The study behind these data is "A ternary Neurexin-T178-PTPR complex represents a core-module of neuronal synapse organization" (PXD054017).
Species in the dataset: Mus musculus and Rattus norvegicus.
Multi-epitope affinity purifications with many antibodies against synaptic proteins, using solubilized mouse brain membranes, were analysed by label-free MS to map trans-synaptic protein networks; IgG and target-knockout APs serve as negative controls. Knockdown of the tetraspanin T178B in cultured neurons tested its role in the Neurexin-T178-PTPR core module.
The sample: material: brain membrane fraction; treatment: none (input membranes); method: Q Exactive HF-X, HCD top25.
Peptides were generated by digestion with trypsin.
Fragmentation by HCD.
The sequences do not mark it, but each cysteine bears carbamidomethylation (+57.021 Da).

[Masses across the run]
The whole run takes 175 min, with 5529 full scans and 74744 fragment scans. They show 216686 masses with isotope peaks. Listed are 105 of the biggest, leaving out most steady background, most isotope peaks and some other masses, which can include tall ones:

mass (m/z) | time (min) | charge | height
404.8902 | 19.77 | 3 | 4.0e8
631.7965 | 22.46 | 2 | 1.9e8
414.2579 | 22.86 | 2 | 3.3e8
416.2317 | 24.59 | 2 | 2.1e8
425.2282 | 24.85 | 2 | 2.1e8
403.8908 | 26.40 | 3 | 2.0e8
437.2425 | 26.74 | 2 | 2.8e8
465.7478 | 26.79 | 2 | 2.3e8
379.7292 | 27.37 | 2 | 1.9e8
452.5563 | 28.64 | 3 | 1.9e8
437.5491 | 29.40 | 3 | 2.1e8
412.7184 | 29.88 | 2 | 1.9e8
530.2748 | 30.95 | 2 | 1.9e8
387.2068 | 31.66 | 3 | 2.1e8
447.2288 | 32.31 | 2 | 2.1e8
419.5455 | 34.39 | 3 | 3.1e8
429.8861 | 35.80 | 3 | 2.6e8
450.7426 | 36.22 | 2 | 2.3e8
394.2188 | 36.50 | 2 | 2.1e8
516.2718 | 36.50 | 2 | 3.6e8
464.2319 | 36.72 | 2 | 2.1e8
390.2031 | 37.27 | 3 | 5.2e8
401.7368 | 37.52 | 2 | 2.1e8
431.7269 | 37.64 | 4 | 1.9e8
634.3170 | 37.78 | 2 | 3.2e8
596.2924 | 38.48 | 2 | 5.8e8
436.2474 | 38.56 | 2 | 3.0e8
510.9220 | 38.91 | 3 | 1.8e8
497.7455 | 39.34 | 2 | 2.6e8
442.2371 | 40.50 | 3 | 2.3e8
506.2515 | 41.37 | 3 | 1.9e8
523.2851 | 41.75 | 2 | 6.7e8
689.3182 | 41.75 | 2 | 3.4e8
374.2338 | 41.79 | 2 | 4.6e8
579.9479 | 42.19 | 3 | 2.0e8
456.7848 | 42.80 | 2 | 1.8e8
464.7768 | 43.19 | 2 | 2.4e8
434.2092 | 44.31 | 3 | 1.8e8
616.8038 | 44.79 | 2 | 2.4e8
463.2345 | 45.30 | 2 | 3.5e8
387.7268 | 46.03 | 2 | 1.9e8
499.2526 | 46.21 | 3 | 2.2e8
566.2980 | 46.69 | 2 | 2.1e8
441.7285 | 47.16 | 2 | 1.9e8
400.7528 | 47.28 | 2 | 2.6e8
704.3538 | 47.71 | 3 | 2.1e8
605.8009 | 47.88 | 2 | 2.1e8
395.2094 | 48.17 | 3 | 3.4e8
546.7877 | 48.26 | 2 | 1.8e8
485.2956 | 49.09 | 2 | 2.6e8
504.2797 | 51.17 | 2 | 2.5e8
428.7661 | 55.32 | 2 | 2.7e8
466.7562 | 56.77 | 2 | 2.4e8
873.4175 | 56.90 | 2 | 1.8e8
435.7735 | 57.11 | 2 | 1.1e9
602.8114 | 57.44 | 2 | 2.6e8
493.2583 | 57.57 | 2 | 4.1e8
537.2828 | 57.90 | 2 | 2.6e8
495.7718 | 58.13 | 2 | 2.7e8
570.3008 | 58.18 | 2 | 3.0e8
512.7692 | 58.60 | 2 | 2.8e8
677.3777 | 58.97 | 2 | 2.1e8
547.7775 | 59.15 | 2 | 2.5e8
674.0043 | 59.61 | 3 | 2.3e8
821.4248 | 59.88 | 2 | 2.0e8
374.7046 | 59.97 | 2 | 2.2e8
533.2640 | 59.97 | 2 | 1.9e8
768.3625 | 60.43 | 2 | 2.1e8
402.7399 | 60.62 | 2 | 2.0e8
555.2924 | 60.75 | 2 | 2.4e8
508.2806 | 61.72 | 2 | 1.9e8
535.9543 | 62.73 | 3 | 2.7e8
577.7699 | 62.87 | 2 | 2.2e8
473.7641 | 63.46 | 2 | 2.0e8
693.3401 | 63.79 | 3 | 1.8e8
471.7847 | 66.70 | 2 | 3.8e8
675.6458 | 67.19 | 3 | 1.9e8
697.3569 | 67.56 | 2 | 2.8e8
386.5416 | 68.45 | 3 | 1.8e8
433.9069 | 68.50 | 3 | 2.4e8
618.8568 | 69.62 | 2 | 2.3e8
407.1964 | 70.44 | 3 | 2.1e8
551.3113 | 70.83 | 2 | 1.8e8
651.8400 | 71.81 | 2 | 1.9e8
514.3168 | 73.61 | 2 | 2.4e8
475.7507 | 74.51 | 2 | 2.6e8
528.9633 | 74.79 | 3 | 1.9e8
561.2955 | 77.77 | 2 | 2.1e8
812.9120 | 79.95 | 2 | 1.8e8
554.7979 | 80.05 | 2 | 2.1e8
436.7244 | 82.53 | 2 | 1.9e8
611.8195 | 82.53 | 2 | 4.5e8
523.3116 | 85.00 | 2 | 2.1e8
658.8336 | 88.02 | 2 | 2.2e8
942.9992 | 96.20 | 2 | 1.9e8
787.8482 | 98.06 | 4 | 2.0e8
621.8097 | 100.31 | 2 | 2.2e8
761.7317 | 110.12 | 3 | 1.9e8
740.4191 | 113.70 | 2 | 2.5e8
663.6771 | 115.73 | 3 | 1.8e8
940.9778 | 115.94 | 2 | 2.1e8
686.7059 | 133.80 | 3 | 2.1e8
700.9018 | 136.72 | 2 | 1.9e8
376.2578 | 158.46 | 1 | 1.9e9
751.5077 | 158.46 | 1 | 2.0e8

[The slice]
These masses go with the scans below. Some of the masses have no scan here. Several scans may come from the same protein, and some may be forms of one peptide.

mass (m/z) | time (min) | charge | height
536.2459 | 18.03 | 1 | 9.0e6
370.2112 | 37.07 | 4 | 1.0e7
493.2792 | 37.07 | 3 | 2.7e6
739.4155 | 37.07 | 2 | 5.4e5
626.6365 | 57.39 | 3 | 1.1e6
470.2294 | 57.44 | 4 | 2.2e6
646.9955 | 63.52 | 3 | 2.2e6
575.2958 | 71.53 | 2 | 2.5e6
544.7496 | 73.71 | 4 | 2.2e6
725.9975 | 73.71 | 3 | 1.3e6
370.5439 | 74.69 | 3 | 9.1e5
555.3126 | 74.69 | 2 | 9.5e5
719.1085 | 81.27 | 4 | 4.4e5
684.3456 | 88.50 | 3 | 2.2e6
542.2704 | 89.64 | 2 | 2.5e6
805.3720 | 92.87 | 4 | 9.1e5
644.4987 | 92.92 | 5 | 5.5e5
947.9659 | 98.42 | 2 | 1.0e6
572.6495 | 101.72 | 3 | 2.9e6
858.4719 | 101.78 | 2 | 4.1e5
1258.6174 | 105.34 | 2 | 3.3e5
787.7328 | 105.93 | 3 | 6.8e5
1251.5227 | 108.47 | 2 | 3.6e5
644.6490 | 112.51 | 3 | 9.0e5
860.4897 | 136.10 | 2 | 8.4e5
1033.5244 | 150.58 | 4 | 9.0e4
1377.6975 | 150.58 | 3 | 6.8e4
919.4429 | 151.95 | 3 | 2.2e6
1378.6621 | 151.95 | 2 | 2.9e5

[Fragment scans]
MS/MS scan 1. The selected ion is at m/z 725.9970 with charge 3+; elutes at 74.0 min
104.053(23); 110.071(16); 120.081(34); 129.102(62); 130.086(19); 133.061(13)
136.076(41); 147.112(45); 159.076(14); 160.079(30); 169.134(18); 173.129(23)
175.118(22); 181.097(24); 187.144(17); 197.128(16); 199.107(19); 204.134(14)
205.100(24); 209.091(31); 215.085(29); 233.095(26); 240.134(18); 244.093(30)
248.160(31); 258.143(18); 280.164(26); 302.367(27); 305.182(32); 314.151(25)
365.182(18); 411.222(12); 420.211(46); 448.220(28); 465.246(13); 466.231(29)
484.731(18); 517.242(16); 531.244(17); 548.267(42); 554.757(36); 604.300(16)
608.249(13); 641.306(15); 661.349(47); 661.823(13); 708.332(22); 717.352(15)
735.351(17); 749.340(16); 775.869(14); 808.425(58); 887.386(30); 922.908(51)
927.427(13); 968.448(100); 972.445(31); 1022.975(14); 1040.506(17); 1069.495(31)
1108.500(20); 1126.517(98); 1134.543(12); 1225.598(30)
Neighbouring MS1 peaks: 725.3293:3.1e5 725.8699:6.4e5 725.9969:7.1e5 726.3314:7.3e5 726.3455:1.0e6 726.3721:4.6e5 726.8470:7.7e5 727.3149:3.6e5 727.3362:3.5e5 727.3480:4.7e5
What each peak is: 147.112 y1 +K; 204.134 y2 +G; 749.340 y13 2+; 887.386 y15 2+ +FE; 922.908 y16 2+ +A; 972.445 y17 2+ +V; 1022.975 y18 2+ +T; 233.095 b2 +MT; 129.102 y1-H2O; 130.086 y1-NH3; 258.143 y3-NH3; 215.085 b2-H2O; 314.151 b3-H2O; 205.100 a2; 104.053 imm M; 120.081 imm F
Top candidate: MTVAFEFEDKKEDDESAGK
Chance of being right: 90%
Further peaks fit a co-eluting peptide: EPVGTCFLQDGTK (2+), giving 248.160 y2; 305.182 y3; 420.211 y4; 548.267 y5; 661.349 y6; 808.425 y7; 968.448 y8; 1069.495 y9; 1126.517 y10; 1225.598 y11

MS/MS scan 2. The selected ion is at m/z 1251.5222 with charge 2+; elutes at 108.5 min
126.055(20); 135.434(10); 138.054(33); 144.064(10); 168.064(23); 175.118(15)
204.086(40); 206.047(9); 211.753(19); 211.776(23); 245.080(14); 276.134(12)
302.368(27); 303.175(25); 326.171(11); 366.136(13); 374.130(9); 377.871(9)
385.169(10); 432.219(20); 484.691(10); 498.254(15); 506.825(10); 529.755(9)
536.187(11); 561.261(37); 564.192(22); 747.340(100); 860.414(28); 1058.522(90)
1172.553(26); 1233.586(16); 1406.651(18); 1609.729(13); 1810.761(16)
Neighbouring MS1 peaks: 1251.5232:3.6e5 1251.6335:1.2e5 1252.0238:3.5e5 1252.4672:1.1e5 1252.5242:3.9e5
What each peak is: 175.118 y1 +R; 303.175 y2 +Q; 432.219 y3 +E; 561.261 y4 +E; 747.340 y5 +W; 860.414 y6 +L; 1058.522 y8 +PT; 1172.553 y9 +N; 1406.651 y11 +SF; 1810.761 y15; 564.192 b5; 245.080 int. DE; 276.134 int. FQ
Top candidate: GDEDFQSDSDSFNPTLWEEQR
Chance of being right: 99%

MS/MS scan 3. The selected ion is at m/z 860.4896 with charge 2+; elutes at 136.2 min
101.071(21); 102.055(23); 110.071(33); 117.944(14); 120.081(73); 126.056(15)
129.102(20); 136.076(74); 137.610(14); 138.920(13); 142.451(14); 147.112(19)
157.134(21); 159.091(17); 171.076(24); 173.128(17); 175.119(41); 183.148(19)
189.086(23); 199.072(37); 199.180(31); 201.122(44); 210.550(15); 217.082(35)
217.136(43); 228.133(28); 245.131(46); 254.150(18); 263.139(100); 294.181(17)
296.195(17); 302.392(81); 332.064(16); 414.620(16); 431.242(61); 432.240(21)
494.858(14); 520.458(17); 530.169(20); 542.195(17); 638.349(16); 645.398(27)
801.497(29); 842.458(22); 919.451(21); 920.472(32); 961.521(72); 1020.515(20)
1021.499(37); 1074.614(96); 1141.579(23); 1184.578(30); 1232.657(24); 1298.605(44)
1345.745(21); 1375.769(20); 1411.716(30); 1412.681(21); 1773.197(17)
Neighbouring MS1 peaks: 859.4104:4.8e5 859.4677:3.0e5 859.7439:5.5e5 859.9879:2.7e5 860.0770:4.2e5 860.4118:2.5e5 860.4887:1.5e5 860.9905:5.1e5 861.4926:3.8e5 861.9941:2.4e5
What each peak is: 175.119 y1 +R; 645.398 y5; 801.497 y7 +GV; 961.521 y8 +C; 1074.614 y9 +I; 1375.769 y12 +TTV; 245.131 b2 +IM; 217.136 a2; 254.150 int. GVP; 120.081 imm F
Top candidate: IMVTTVICGVPLLFR with an M+1 precursor
Chance of being right: 99%

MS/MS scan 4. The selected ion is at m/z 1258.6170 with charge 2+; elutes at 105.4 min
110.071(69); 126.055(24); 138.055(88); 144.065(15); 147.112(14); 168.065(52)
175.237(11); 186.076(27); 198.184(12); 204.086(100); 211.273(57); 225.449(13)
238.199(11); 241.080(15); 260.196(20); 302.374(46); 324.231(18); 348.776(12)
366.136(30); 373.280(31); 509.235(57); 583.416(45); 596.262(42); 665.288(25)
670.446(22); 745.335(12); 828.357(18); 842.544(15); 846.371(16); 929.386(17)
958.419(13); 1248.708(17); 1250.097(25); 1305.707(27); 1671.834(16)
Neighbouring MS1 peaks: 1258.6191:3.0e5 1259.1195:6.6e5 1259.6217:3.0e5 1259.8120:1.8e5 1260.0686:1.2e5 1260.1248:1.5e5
What each peak is: 147.112 y1 +K; 260.196 y2 +L; 373.280 y3 +I; 583.416 y5 +PI; 670.446 y6 +S; 842.544 y8 +AT; 1305.707 y13; 144.065 b1 +[Acetyl]-T; 509.235 b4 +DIH; 596.262 b5 +S; 846.371 b7 +SY; 241.080 b2-H2O; 665.288 b6-H2O; 828.357 b7-H2O; 929.386 b8-H2O; 1250.097 p-NH3 2+; 324.231 int. PII; 110.071 imm H
Top candidate: [Acetyl]-TDIHSSYTYTGSMTSATSPIILK
Chance of being right: 99%

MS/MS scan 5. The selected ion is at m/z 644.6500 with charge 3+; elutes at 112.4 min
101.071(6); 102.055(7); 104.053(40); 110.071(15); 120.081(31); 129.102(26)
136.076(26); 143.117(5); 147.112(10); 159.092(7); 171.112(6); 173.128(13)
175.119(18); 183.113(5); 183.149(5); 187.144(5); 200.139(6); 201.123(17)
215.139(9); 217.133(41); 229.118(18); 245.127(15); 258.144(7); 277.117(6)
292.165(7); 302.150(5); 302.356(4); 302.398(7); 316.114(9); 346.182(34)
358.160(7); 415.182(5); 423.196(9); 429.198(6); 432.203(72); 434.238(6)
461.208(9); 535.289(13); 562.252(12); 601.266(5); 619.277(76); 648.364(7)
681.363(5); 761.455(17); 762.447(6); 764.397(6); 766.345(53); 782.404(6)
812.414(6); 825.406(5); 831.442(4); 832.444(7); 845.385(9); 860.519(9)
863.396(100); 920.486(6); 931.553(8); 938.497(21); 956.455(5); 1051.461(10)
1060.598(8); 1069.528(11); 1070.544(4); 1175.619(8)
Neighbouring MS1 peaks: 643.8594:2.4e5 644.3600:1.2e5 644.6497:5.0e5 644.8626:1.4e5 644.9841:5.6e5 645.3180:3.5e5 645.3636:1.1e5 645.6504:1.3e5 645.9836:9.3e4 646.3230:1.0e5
What each peak is: 175.119 y1 +R; 346.182 y3 +GN; 461.208 y4 +N[Deamidated]; 562.252 y5 +T; 619.277 y6 +G; 766.345 y7 +F; 863.396 y8 +P; 432.203 y8 2+; 1051.461 y10 +GM; 292.165 b2 +YK; 681.363 b5 +FEI; 782.404 b6 +T; 938.497 b8 +VG; 1069.528 b9 +M; 601.266 y6-H2O; 845.385 y8-H2O; 423.196 y8-H2O 2+; 764.397 b6-H2O; 920.486 b8-H2O; 173.128 int. TV-CO; 183.113 int. TV-H2O; 187.144 int. IT-CO; 201.123 int. TV; 215.139 int. IT; 217.133 int. PF-CO; 245.127 int. PF; 258.144 int. TVG; 277.117 int. FE; 302.150 int. PFG; 102.055 imm E; 104.053 imm M; 120.081 imm F; 136.076 imm Y; 1070.544 b9 isotope
Top candidate: YKFEITVGMPFGTN[Deamidated]GNR
Chance of being right: 98%

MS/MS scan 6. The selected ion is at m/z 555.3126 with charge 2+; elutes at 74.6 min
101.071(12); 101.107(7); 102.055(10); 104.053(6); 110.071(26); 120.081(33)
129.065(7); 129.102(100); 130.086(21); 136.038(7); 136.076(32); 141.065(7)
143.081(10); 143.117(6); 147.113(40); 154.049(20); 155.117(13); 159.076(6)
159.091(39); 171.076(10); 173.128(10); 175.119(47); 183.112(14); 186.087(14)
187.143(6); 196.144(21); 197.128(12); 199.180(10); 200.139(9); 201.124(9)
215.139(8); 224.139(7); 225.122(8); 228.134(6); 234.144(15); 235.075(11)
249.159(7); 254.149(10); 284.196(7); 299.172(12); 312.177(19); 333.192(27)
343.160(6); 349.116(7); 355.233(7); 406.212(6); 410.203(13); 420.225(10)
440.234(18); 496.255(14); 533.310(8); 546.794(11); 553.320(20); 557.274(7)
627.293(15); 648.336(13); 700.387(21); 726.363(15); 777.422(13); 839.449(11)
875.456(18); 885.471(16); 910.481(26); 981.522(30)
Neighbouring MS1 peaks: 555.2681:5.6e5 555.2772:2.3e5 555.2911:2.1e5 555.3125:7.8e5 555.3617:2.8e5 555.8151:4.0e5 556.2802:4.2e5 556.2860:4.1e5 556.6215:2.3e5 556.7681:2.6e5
What each peak is: 147.113 y1 +K; 333.192 y2 +W; 496.255 y3 +Y; 627.293 y4 +M; 726.363 y5 +V; 839.449 y6 +L; 420.225 y6 2+; 910.481 y7 +A; 981.522 y8 +A; 200.139 b2 +KA; 129.102 y1-H2O; 130.086 y1-NH3; 183.112 b2-NH3; 254.149 b3-NH3; 299.172 b6-NH3 2+; 101.107 a1; 546.794 p-NH3 2+; 284.196 int. ALV; 355.233 int. AALV; 104.053 imm M; 136.076 imm Y; 159.091 imm W
Top candidate: KAALVMYWK
Chance of being right: 99%

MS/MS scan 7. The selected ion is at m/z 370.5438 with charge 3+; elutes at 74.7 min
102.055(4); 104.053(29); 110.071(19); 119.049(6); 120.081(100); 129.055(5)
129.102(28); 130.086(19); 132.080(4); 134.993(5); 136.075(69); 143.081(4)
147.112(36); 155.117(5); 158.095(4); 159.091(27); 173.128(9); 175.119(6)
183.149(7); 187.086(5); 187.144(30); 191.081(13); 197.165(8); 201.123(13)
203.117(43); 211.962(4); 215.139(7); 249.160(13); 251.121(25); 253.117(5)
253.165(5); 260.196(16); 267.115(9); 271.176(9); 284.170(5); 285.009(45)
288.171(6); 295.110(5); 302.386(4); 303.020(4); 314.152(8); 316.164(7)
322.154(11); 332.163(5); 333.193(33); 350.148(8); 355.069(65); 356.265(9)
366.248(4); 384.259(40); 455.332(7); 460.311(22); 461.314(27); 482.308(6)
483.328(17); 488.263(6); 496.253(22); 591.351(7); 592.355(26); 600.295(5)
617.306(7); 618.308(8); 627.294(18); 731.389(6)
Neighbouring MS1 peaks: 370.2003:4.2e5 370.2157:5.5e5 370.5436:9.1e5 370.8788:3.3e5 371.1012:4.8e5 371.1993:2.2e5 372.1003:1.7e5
The same neutral mass as scan 6, in a different charge state and at about the same time. Shared peaks include that scan's y1, y2, y3 and y4.
What each peak is: 147.112 y1 +K; 333.193 y2 +W; 496.253 y3 +Y; 627.294 y4 +M; 314.152 y4 2+; 271.176 b3 +KAA; 384.259 b4 +L; 483.328 b5 +V; 129.102 y1-H2O; 130.086 y1-NH3; 316.164 y2-NH3; 253.165 b3-H2O; 366.248 b4-H2O; 356.265 a4; 455.332 a5; 104.053 imm M; 136.075 imm Y; 159.091 imm W
Top candidate: KAALVMYWK
Chance of being right: 99%

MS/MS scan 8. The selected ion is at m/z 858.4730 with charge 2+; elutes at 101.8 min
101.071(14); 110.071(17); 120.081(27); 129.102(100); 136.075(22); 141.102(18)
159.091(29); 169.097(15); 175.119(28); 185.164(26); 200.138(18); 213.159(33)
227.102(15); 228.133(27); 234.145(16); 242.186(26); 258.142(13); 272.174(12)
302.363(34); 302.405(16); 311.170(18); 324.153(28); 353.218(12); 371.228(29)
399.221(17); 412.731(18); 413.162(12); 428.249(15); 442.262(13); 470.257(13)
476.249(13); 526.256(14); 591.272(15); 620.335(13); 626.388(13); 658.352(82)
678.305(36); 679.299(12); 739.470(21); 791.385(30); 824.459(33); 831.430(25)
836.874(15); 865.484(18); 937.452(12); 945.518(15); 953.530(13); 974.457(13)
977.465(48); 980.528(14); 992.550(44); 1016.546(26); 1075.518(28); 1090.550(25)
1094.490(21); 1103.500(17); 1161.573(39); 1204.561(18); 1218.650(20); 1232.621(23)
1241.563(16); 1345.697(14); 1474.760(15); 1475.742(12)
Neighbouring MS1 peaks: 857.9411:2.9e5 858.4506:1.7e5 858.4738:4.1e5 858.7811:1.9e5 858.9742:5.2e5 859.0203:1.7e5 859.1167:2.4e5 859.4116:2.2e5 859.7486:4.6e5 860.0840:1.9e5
What each peak is: 234.145 y2 +SK; 476.249 y4 +NQ; 591.272 y5 +D; 678.305 y6 +S; 791.385 y7 +L; 977.465 y8 +W; 1090.550 y9 +L; 1161.573 y10 +A; 1232.621 y11 +A; 1345.697 y12 +L; 1474.760 y13 +E; 242.186 b2 +LK; 371.228 b3 +E; 626.388 b6 +LAA; 739.470 b7 +L; 129.102 y1-H2O; 353.218 b3-H2O; 442.262 int. KELA; 101.071 imm Q; 159.091 imm W; 679.299 y6 isotope; 1475.742 y13 isotope
Top candidate: LKELAALWLSDNQSK
Chance of being right: 99%

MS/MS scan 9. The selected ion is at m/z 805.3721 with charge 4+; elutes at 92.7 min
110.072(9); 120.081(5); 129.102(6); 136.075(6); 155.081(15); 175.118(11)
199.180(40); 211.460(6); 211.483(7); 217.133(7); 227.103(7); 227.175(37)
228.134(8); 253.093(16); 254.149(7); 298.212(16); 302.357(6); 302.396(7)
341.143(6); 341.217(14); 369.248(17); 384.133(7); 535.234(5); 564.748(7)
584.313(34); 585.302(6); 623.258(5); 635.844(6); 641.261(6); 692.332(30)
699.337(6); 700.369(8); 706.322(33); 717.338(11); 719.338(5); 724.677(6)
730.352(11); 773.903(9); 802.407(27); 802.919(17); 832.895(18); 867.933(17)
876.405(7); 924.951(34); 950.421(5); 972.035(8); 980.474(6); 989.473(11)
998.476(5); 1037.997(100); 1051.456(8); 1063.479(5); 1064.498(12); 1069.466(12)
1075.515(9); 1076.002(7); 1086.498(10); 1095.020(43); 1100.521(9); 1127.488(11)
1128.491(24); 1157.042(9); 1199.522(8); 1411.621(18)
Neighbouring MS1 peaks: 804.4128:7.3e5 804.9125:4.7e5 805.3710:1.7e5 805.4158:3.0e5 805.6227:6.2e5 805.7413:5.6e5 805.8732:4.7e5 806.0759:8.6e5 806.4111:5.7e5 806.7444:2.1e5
What each peak is: 175.118 y1 +R; 584.313 y5; 699.337 y6 +D; 1128.491 y9 +EYH; 564.748 y9 2+; 1411.621 y11 +PW; 706.322 y11 2+; 832.895 y14 2+ +PGV; 876.405 y15 2+ +S; 998.476 y17 2+ +PF; 1075.515 y19 2+ +PG; 717.338 y19 3+; 989.473 y26 3+; 253.093 b2 +DH; 384.133 b3 +M; 641.261 b5 +KE; 1069.466 b9; 535.234 b9 2+; 623.258 b5-H2O; 950.421 b8-H2O; 1051.456 b9-H2O; 254.149 int. PGV; 585.302 int. PFSPGV; 110.072 imm H; 120.081 imm F; 136.075 imm Y; 1076.002 y19 2+ isotope
Top candidate: DHMKEPTETPGPFSPGVPWEYHDPTPNR
Chance of being right: 90%

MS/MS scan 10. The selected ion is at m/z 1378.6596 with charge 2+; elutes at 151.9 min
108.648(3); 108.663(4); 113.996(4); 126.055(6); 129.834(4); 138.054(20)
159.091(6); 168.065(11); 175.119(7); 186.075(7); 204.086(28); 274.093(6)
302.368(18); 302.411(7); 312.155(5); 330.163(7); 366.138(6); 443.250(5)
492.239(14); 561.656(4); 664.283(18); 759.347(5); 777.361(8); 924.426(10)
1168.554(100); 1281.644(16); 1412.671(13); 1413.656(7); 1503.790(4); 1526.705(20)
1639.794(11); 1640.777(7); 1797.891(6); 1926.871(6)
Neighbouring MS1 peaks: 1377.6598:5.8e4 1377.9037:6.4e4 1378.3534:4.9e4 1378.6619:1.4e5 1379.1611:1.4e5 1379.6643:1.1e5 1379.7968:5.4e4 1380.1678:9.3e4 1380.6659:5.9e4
What each peak is: 175.119 y1 +R; 492.239 y3 +WM; 664.283 y5 +GD; 777.361 y6 +L; 924.426 y7 +F; 1168.554 y9 +PF; 1281.644 y10 +L; 1412.671 y11 +M; 1526.705 y12 +N; 1639.794 y13 +I; 1797.891 y15 +SA; 1926.871 y16 +E; 330.163 b3 +VTE; 443.250 b4 +I; 759.347 b7 +DNS; 312.155 b3-H2O; 159.091 imm W; 1413.656 y11 isotope; 1640.777 y13 isotope
Top candidate: VTEIDNSAESAINMLPFFLGDWMR
Chance of being right: 99%

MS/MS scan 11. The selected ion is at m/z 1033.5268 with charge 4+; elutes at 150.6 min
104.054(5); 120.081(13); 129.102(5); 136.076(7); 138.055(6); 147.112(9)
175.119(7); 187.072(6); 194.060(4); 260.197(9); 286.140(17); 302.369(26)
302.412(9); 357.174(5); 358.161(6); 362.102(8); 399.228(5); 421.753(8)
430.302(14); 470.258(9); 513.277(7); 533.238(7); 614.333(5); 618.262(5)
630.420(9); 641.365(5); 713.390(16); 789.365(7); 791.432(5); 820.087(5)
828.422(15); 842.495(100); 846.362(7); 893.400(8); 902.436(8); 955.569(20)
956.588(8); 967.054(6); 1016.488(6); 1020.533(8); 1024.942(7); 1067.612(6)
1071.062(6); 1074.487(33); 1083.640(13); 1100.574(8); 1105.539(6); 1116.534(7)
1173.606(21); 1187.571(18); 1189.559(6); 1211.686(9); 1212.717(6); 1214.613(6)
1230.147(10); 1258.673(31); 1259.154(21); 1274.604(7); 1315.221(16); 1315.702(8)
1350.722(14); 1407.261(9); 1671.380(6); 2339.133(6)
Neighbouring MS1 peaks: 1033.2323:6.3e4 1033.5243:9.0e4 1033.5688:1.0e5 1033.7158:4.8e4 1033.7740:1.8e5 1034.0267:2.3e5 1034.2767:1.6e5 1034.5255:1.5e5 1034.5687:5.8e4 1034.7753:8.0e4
What each peak is: 147.112 y1 +K; 260.197 y2 +L; 430.302 y4 +GL; 630.420 y6 +SI; 842.495 y8 +PD; 421.753 y8 2+; 955.569 y9 +L; 1083.640 y10 +Q; 1211.686 y11 +Q; 136.076 b2 2+ +NR; 513.277 b4 +IE; 614.333 b5 +T; 713.390 b6 +V; 828.422 b7 +D; 1074.487 b9 +MD; 1187.571 b10 +I; 1274.604 b11 +S; 846.362 b15 2+; 1024.942 b18 2+ +LED; 129.102 y1-H2O; 358.161 int. LED; 362.102 int. DMD; 399.228 int. RIE; 104.054 imm M; 956.588 y9 isotope
Top candidate: NRIETVDMDISGCEALEDLLLSSNMLQQLPDSIGLLK
Chance of being right: 99%

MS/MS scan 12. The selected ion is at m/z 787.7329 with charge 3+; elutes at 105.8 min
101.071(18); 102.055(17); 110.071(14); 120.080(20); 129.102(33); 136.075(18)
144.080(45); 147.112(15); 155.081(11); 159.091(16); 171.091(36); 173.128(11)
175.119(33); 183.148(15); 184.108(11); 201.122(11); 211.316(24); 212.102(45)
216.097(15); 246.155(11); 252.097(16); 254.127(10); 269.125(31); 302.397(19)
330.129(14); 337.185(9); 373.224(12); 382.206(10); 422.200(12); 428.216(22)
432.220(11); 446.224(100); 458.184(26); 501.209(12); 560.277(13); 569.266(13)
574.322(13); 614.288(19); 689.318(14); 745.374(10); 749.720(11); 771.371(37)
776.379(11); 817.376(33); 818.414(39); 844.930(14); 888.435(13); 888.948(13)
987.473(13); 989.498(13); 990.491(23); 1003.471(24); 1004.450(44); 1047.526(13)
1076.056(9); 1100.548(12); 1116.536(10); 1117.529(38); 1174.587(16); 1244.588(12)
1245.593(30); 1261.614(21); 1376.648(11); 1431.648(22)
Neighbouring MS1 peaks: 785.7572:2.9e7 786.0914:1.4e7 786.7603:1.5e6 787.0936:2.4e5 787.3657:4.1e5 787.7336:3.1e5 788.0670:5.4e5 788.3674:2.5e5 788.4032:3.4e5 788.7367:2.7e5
What each peak is: 147.112 y1 +K; 446.224 y4 +PSD; 574.322 y5 +K; 818.414 y7 +PF; 989.498 y9 +GN; 1117.529 y10 +Q; 1174.587 y11 +G; 1261.614 y12 +S; 844.930 y17 2+; 888.435 y18 2+ +S; 990.491 y20 2+ +GF; 749.720 y23 3+ +PGL; 212.102 b2 +NP; 269.125 b3 +G; 382.206 b4 +L; 987.473 b11; 1100.548 b12 +I; 1244.588 b14 +SG; 129.102 y1-H2O; 428.216 y4-H2O; 252.097 b3-NH3; 422.200 b5-NH3; 569.266 b6-NH3; 184.108 a2; 155.081 int. PG; 173.128 int. SI-CO; 201.122 int. SI; 373.224 int. PFK; 101.071 imm Q; 120.080 imm F; 888.948 y18 2+ isotope
Top candidate: NPGLGFSISGGISGQGNPFKPSDK
Chance of being right: 99%

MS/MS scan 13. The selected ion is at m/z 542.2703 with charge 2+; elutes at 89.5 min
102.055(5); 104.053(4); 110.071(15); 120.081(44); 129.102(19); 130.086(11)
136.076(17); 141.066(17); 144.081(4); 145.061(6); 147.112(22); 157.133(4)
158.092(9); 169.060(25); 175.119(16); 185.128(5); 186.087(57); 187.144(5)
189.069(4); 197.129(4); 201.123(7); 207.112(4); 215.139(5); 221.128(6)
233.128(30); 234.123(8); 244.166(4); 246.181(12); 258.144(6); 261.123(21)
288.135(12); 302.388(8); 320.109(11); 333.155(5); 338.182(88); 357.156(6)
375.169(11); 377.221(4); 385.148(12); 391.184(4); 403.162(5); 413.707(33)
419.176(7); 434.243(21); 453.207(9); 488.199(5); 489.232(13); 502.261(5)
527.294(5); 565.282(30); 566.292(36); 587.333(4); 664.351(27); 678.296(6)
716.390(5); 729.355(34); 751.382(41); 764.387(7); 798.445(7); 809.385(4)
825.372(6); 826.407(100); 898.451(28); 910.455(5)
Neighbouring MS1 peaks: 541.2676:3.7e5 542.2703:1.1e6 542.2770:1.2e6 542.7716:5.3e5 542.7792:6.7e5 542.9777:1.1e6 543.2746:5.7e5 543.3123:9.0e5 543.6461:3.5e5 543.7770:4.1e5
What each peak is: 147.112 y1 +K; 246.181 y2 +V; 377.221 y3 +M; 434.243 y4 +G; 565.282 y5 +M; 664.351 y6 +V; 751.382 y7 +S; 898.451 y8 +F; 186.087 b2 +AN; 333.155 b3 +F; 129.102 y1-H2O; 130.086 y1-NH3; 169.060 b2-NH3; 403.162 b4-NH3; 158.092 a2; 288.135 int. VMG; 320.109 int. MGM; 375.169 int. SVMG; 419.176 int. VMGM; 104.053 imm M; 120.081 imm F
Top candidate: ANFSVMGMVK
Chance of being right: 99%
Further peaks fit a co-eluting peptide: RADLAISAITITPER (3+), giving 175.119 y1; 502.261 y4; 527.294 b5; 716.390 y6; 798.445 b8

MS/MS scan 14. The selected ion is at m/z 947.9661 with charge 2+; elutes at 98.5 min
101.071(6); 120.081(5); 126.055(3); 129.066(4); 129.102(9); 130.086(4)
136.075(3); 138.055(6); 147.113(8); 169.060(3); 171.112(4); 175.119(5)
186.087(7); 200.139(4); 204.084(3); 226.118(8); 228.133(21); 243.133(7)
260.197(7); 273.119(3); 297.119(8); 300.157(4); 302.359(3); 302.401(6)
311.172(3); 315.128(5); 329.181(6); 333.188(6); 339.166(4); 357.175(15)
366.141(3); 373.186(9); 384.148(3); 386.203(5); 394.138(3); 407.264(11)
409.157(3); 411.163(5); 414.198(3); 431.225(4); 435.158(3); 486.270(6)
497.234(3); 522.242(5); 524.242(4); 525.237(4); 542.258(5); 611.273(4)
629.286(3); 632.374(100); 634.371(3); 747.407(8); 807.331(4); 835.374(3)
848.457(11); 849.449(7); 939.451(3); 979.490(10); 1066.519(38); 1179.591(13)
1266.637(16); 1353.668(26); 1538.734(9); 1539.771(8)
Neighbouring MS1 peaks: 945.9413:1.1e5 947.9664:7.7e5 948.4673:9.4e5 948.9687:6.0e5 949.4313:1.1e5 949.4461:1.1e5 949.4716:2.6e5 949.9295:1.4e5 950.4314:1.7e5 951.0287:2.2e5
What each peak is: 147.113 y1 +K; 260.197 y2 +L; 407.264 y3 +F; 632.374 y5 +PQ; 747.407 y6 +D; 848.457 y7 +T; 979.490 y8 +M; 1066.519 y9 +S; 1179.591 y10 +I; 1266.637 y11 +S; 1353.668 y12 +S; 1538.734 y14 +GQ; 228.133 b3 +GGL; 357.175 b4 +E; 414.198 b5 +G; 542.258 b6 +Q; 629.286 b7 +S; 129.102 y1-H2O; 130.086 y1-NH3; 339.166 b4-H2O; 524.242 b6-H2O; 611.273 b7-H2O; 200.139 a3; 329.181 a4; 386.203 a5; 939.451 p-NH3 2+; 171.112 int. GL; 186.087 int. GQ; 226.118 int. PQ; 243.133 int. LE; 273.119 int. GQS; 297.119 int. EGQ-H2O; 300.157 int. GLE; 315.128 int. EGQ; 373.186 int. PQF; 435.158 int. SMTD; 486.270 int. PQFL; 101.071 imm Q; 120.081 imm F; 849.449 y7 isotope
Top candidate: GGLEGQSSISMTDPQFLK
Chance of being right: 99%

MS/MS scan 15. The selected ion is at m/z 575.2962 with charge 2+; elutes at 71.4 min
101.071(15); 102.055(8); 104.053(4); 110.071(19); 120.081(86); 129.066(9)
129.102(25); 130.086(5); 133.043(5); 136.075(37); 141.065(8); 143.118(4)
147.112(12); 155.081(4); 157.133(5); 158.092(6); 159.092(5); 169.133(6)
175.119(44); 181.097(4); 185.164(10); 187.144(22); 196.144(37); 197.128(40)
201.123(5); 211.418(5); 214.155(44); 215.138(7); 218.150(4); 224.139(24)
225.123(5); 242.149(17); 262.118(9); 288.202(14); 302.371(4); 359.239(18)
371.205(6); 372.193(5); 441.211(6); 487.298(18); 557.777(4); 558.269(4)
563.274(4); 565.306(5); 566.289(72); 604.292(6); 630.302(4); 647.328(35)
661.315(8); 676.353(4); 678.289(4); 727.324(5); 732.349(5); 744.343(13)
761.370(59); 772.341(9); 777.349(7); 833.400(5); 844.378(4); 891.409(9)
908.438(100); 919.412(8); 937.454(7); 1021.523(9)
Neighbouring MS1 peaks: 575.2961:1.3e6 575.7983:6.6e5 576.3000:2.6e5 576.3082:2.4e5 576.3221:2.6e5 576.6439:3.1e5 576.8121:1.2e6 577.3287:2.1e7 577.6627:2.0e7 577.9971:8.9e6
What each peak is: 175.119 y1 +R; 288.202 y2 +L; 359.239 y3 +A; 487.298 y4 +Q; 647.328 y5 +C; 761.370 y6 +N; 908.438 y7 +F; 1021.523 y8 +L; 242.149 b2 +QL; 158.092 y1-NH3; 630.302 y5-NH3; 744.343 y6-NH3; 891.409 y7-NH3; 224.139 b2-H2O; 225.123 b2-NH3; 371.205 b3-H2O; 372.193 b3-NH3; 844.378 b7-H2O; 101.071 a1; 214.155 a2; 566.289 p-H2O 2+; 262.118 int. FN; 120.081 imm F; 133.043 imm C(cam)
Top candidate: QLFNCQALR
Chance of being right: 99%

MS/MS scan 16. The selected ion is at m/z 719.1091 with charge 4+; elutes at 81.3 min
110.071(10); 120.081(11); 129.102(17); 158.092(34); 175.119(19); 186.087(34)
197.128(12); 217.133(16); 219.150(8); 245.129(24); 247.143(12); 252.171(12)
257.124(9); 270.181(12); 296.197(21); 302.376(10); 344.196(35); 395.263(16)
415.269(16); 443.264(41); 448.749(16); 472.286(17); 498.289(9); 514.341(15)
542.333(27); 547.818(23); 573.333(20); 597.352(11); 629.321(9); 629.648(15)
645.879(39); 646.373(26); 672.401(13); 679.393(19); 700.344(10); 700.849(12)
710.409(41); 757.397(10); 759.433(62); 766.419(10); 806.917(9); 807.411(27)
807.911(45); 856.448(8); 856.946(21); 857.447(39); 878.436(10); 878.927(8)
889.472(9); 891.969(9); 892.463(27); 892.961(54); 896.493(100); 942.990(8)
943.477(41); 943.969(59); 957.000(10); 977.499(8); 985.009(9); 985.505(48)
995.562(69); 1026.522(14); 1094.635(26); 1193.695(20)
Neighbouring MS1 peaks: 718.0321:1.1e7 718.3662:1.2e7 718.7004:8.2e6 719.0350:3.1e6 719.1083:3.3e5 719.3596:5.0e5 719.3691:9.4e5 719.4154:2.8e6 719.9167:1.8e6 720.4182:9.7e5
What each peak is: none
Top candidate: unidentified
A peptide near this m/z would explain some peaks: FPVVVHSVTPSLR (2+), giving 175.119 y1; 245.129 b2; 344.196 b3; 443.264 b4; 472.286 y4; 542.333 b5; 573.333 y5; 672.401 y6; 679.393 b6; 759.433 y7; 766.419 b7; 896.493 y8; 995.562 y9; 1094.635 y10; 1193.695 y11

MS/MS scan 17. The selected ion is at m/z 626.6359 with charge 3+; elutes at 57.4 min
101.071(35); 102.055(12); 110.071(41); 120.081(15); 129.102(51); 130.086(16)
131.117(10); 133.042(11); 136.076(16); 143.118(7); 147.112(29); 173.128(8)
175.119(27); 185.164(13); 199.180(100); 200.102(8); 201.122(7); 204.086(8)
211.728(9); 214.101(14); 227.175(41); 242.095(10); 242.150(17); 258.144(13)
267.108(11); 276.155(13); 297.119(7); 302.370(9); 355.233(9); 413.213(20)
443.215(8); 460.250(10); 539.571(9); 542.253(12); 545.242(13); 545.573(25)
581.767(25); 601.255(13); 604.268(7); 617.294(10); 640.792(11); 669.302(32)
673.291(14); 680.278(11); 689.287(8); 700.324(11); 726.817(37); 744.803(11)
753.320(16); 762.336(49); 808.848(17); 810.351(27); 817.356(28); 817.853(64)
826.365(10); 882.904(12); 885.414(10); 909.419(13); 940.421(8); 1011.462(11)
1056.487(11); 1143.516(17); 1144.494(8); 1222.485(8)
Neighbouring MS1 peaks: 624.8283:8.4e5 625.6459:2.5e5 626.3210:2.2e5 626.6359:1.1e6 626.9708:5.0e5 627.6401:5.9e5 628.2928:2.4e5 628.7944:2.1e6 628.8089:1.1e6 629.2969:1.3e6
What each peak is: 147.112 y1 +K; 276.155 y2 +E; 413.213 y3 +H; 542.253 y4 +E; 673.291 y5 +M; 810.351 y6 +H; 909.419 y7 +V; 1056.487 y8 +F; 1143.516 y9 +S; 640.792 y10 2+ +H; 669.302 y11 2+ +G; 726.817 y12 2+ +N[Deamidated]; 762.336 y13 2+ +A; 826.365 y14 2+ +Q; 882.904 y15 2+ +L; 227.175 b2 +IL; 355.233 b3 +Q; 129.102 y1-H2O; 130.086 y1-NH3; 258.144 y2-H2O; 817.356 y14-H2O 2+; 817.853 y14-NH3 2+; 199.180 a2; 200.102 int. QA; 242.150 int. LQ; 267.108 int. EH; 101.071 imm Q; 102.055 imm E; 110.071 imm H; 120.081 imm F
Top candidate: ILQAN[Deamidated]GHSFVHMEHEK
Chance of being right: 99%

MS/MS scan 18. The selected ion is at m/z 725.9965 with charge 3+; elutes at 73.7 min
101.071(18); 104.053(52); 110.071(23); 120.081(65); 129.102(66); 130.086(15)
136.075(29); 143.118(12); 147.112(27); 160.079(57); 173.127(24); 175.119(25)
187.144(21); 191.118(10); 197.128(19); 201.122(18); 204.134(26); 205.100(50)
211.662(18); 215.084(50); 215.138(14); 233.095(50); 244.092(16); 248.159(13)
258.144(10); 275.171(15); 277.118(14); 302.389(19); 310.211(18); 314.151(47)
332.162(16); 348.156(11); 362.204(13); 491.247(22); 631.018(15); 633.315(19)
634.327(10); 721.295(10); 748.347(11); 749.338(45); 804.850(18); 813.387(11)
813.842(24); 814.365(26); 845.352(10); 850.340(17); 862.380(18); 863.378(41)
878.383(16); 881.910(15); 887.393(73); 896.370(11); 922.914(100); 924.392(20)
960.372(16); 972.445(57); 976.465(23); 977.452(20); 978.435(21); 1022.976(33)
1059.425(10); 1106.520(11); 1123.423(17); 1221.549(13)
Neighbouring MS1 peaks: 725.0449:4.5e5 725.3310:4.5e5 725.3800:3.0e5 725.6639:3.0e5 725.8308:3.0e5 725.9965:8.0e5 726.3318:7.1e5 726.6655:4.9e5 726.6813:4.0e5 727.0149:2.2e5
The same precursor as scan 1 and at about the same time. Recurring here: scan 1's b2, y1, y2, y13 2+, y15 2+, y16 2+, y17 2+ and y18 2+.
What each peak is: 147.112 y1 +K; 204.134 y2 +G; 275.171 y3 +A; 362.204 y4 +S; 491.247 y5 +E; 721.295 y7 +DD; 850.340 y8 +E; 978.435 y9 +K; 1106.520 y10 +K; 1221.549 y11 +D; 749.338 y13 2+ +FE; 887.393 y15 2+ +FE; 922.914 y16 2+ +A; 972.445 y17 2+ +V; 1022.976 y18 2+ +T; 233.095 b2 +MT; 332.162 b3 +V; 129.102 y1-H2O; 130.086 y1-NH3; 258.144 y3-NH3; 804.850 y14-H2O 2+; 878.383 y15-H2O 2+; 215.084 b2-H2O; 314.151 b3-H2O; 205.100 a2; 173.127 int. TV-CO; 201.122 int. TV; 277.118 int. FE; 348.156 int. AFE; 104.053 imm M; 120.081 imm F
Top candidate: MTVAFEFEDKKEDDESAGK
Chance of being right: 99%

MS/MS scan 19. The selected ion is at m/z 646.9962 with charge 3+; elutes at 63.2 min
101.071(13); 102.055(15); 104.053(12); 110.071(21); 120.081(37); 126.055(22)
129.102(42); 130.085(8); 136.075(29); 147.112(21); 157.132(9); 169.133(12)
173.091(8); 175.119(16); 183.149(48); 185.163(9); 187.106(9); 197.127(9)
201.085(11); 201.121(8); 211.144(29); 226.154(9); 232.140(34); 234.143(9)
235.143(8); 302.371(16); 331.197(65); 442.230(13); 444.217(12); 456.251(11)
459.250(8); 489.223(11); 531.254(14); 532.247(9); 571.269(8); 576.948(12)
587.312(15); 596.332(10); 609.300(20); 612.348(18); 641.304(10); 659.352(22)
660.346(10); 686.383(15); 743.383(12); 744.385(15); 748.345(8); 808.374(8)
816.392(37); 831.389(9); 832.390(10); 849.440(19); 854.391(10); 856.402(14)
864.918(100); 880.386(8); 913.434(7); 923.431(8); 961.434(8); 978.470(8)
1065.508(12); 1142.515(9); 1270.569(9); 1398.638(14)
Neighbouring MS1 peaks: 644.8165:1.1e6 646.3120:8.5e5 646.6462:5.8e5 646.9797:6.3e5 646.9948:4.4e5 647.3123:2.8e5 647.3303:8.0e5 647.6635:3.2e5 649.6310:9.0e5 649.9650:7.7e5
What each peak is: 147.112 y1 +K; 234.143 y2 +S; 331.197 y3 +P; 459.250 y4 +Q; 587.312 y5 +Q; 686.383 y6 +V; 849.440 y7 +Y; 978.470 y8 +E; 1065.508 y9 +S; 816.392 y14 2+; 864.918 y15 2+ +P; 576.948 y15 3+; 913.434 y16 2+ +P; 609.300 y16 3+; 211.144 b2 +IP; 129.102 y1-H2O; 130.085 y1-NH3; 442.230 y4-NH3; 856.402 y15-NH3 2+; 183.149 a2; 641.304 p-NH3 3+; 101.071 imm Q; 102.055 imm E; 110.071 imm H; 120.081 imm F; 136.075 imm Y
Top candidate: IPPPFAHNSEYVQQPSK
Chance of being right: 99%
Further peaks fit a co-eluting peptide: RAIDGVMFSEGDKSPDGR (3+), giving 175.119 y1; 232.140 y2; 444.217 y4; 456.251 b4; 531.254 y5; 612.348 b6; 659.352 y6; 743.383 b7; 831.389 y8

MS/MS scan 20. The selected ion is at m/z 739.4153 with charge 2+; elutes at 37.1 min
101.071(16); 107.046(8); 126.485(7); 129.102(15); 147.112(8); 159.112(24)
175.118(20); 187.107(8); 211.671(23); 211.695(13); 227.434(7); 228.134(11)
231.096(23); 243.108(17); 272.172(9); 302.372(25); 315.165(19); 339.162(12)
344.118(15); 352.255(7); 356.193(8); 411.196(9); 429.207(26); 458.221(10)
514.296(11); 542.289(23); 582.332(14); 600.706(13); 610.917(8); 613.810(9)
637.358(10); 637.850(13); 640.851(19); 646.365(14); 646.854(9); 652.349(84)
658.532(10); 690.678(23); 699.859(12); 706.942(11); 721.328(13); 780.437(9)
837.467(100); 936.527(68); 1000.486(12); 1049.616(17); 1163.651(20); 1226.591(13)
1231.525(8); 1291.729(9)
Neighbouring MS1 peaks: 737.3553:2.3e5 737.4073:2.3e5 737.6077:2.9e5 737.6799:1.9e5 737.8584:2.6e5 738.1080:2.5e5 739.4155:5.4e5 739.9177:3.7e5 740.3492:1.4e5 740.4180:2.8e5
What each peak is: 175.118 y1 +R; 652.349 y6; 780.437 y7 +K; 837.467 y8 +G; 936.527 y9 +V; 1049.616 y10 +L; 1163.651 y11 +N; 582.332 y11 2+; 1291.729 y12 +Q; 646.365 y12 2+; 187.107 b2 +SV; 315.165 b3 +Q; 429.207 b4 +N; 542.289 b5 +L; 637.358 y12-H2O 2+; 637.850 y12-NH3 2+; 411.196 b4-H2O; 159.112 a2; 514.296 a5; 228.134 int. VQ; 243.108 int. QN; 356.193 int. QNL; 101.071 imm Q
Top candidate: SVQNLVGKPSHGVR
Chance of being right: 99%

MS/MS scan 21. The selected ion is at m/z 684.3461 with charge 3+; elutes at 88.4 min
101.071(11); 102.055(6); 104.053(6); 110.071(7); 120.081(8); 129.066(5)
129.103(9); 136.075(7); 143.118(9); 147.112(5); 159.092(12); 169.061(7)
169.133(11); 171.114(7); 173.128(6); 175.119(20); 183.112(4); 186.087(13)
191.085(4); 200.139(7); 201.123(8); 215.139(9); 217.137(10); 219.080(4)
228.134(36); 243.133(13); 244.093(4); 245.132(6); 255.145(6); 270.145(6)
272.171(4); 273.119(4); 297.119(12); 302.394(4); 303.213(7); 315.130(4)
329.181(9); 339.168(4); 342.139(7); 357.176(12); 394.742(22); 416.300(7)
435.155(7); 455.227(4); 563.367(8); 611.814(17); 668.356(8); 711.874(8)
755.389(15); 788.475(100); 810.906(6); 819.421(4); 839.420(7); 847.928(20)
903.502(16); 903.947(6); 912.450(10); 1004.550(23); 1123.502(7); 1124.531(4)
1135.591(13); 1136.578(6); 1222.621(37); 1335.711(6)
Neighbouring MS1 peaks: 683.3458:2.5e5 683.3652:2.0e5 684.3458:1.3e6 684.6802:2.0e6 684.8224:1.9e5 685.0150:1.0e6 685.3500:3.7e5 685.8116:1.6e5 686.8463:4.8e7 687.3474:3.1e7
Relative to scan 14, the neutral mass is about 156.10 Da heavier. Shared peaks include that scan's b3 and b4. Moved by the same mass: that scan's y1 to 303.213 (y2 here), y2 to 416.300 (y3 here), y3 to 563.367 (y4 here), y5 to 788.475 (y6 here), y6 to 903.502 (y7 here).
What each peak is: 175.119 y1 +R; 303.213 y2 +K; 416.300 y3 +L; 563.367 y4 +F; 788.475 y6 +PQ; 394.742 y6 2+; 903.502 y7 +D; 1004.550 y8 +T; 1135.591 y9 +M; 1222.621 y10 +S; 611.814 y10 2+; 1335.711 y11 +I; 668.356 y11 2+; 711.874 y12 2+ +S; 755.389 y13 2+ +S; 819.421 y14 2+ +Q; 847.928 y15 2+ +G; 912.450 y16 2+ +E; 228.134 b3 +GGL; 357.176 b4 +E; 810.906 y14-NH3 2+; 839.420 y15-NH3 2+; 339.168 b4-H2O; 200.139 a3; 329.181 a4; 143.118 int. GL-CO; 171.114 int. GL; 173.128 int. SI-CO; 183.112 int. SI-H2O; 186.087 int. GQ; 191.085 int. SM-CO; 201.123 int. SI; 215.139 int. LE-CO; 219.080 int. SM; 243.133 int. LE; 273.119 int. GQS; 297.119 int. EGQ-H2O; 315.130 int. EGQ; 435.155 int. SMTD; 101.071 imm Q; 102.055 imm E; 104.053 imm M; 120.081 imm F; 1136.578 y9 isotope
Top candidate: GGLEGQSSISMTDPQFLKR
Chance of being right: 99%

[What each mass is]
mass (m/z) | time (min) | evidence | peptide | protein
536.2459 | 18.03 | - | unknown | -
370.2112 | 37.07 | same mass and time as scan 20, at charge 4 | SVQNLVGKPSHGVR | Lrrc7
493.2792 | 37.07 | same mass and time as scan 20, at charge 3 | SVQNLVGKPSHGVR | Lrrc7
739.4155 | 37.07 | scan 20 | SVQNLVGKPSHGVR | Lrrc7
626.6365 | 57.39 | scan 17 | ILQAN[Deamidated]GHSFVHMEHEK | Lrrc7
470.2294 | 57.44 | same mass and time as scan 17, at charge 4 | ILQAN[Deamidated]GHSFVHMEHEK | Lrrc7
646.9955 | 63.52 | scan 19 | IPPPFAHNSEYVQQPSK | Lrrc7
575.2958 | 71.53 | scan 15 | QLFNCQALR | Lrrc7
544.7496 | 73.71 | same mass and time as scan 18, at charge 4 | MTVAFEFEDKKEDDESAGK | Lrrc7
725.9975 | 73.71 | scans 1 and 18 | MTVAFEFEDKKEDDESAGK | Lrrc7
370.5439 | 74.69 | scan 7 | KAALVMYWK | Wfs1
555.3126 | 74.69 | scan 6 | KAALVMYWK | Wfs1
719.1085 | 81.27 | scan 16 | unknown | -
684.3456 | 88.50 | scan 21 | GGLEGQSSISMTDPQFLKR | Lrrc7
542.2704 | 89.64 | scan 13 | ANFSVMGMVK | Wfs1
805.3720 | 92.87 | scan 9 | DHMKEPTETPGPFSPGVPWEYHDPTPNR | Lrrc7
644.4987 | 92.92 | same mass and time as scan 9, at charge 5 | DHMKEPTETPGPFSPGVPWEYHDPTPNR | Lrrc7
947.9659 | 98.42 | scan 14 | GGLEGQSSISMTDPQFLK | Lrrc7
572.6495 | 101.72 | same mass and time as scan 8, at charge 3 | LKELAALWLSDNQSK | Lrrc7
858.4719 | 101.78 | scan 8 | LKELAALWLSDNQSK | Lrrc7
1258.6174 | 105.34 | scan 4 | [Acetyl]-TDIHSSYTYTGSMTSATSPIILK | Ctnna2
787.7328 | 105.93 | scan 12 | NPGLGFSISGGISGQGNPFKPSDK | Lrrc7
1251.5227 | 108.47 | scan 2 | GDEDFQSDSDSFNPTLWEEQR | Lrrc7
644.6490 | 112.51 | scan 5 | YKFEITVGMPFGTN[Deamidated]GNR | Wfs1
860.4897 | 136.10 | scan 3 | IMVTTVICGVPLLFR with an M+1 precursor | Wfs1
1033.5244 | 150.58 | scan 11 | NRIETVDMDISGCEALEDLLLSSNMLQQLPDSIGLLK | Lrrc7
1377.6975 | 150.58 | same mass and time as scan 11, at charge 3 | NRIETVDMDISGCEALEDLLLSSNMLQQLPDSIGLLK | Lrrc7
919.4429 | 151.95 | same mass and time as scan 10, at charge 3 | VTEIDNSAESAINMLPFFLGDWMR | Wfs1
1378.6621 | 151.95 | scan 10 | VTEIDNSAESAINMLPFFLGDWMR | Wfs1

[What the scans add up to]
- Scans 1, 2, 8, 9, 11, 12, 14, 15, 17, 18, 19, 20 and 21: 12 peptides of Leucine-rich repeat-containing protein 7 (Lrrc7, Q80TE7). These scans cover residues 64-72, 240-276, 390-404, 433-453, 457-475, 582-595, 876-903, 1048-1064, 1150-1168, 1407-1430 and 1453-1468 of its 1490 residues.
- Scans 3, 5, 6, 7, 10 and 13: 5 peptides of Wolframin (Wfs1, P56695). These scans cover residues 179-187, 599-613, 618-627, 711-734 and 775-791 of its 890 residues.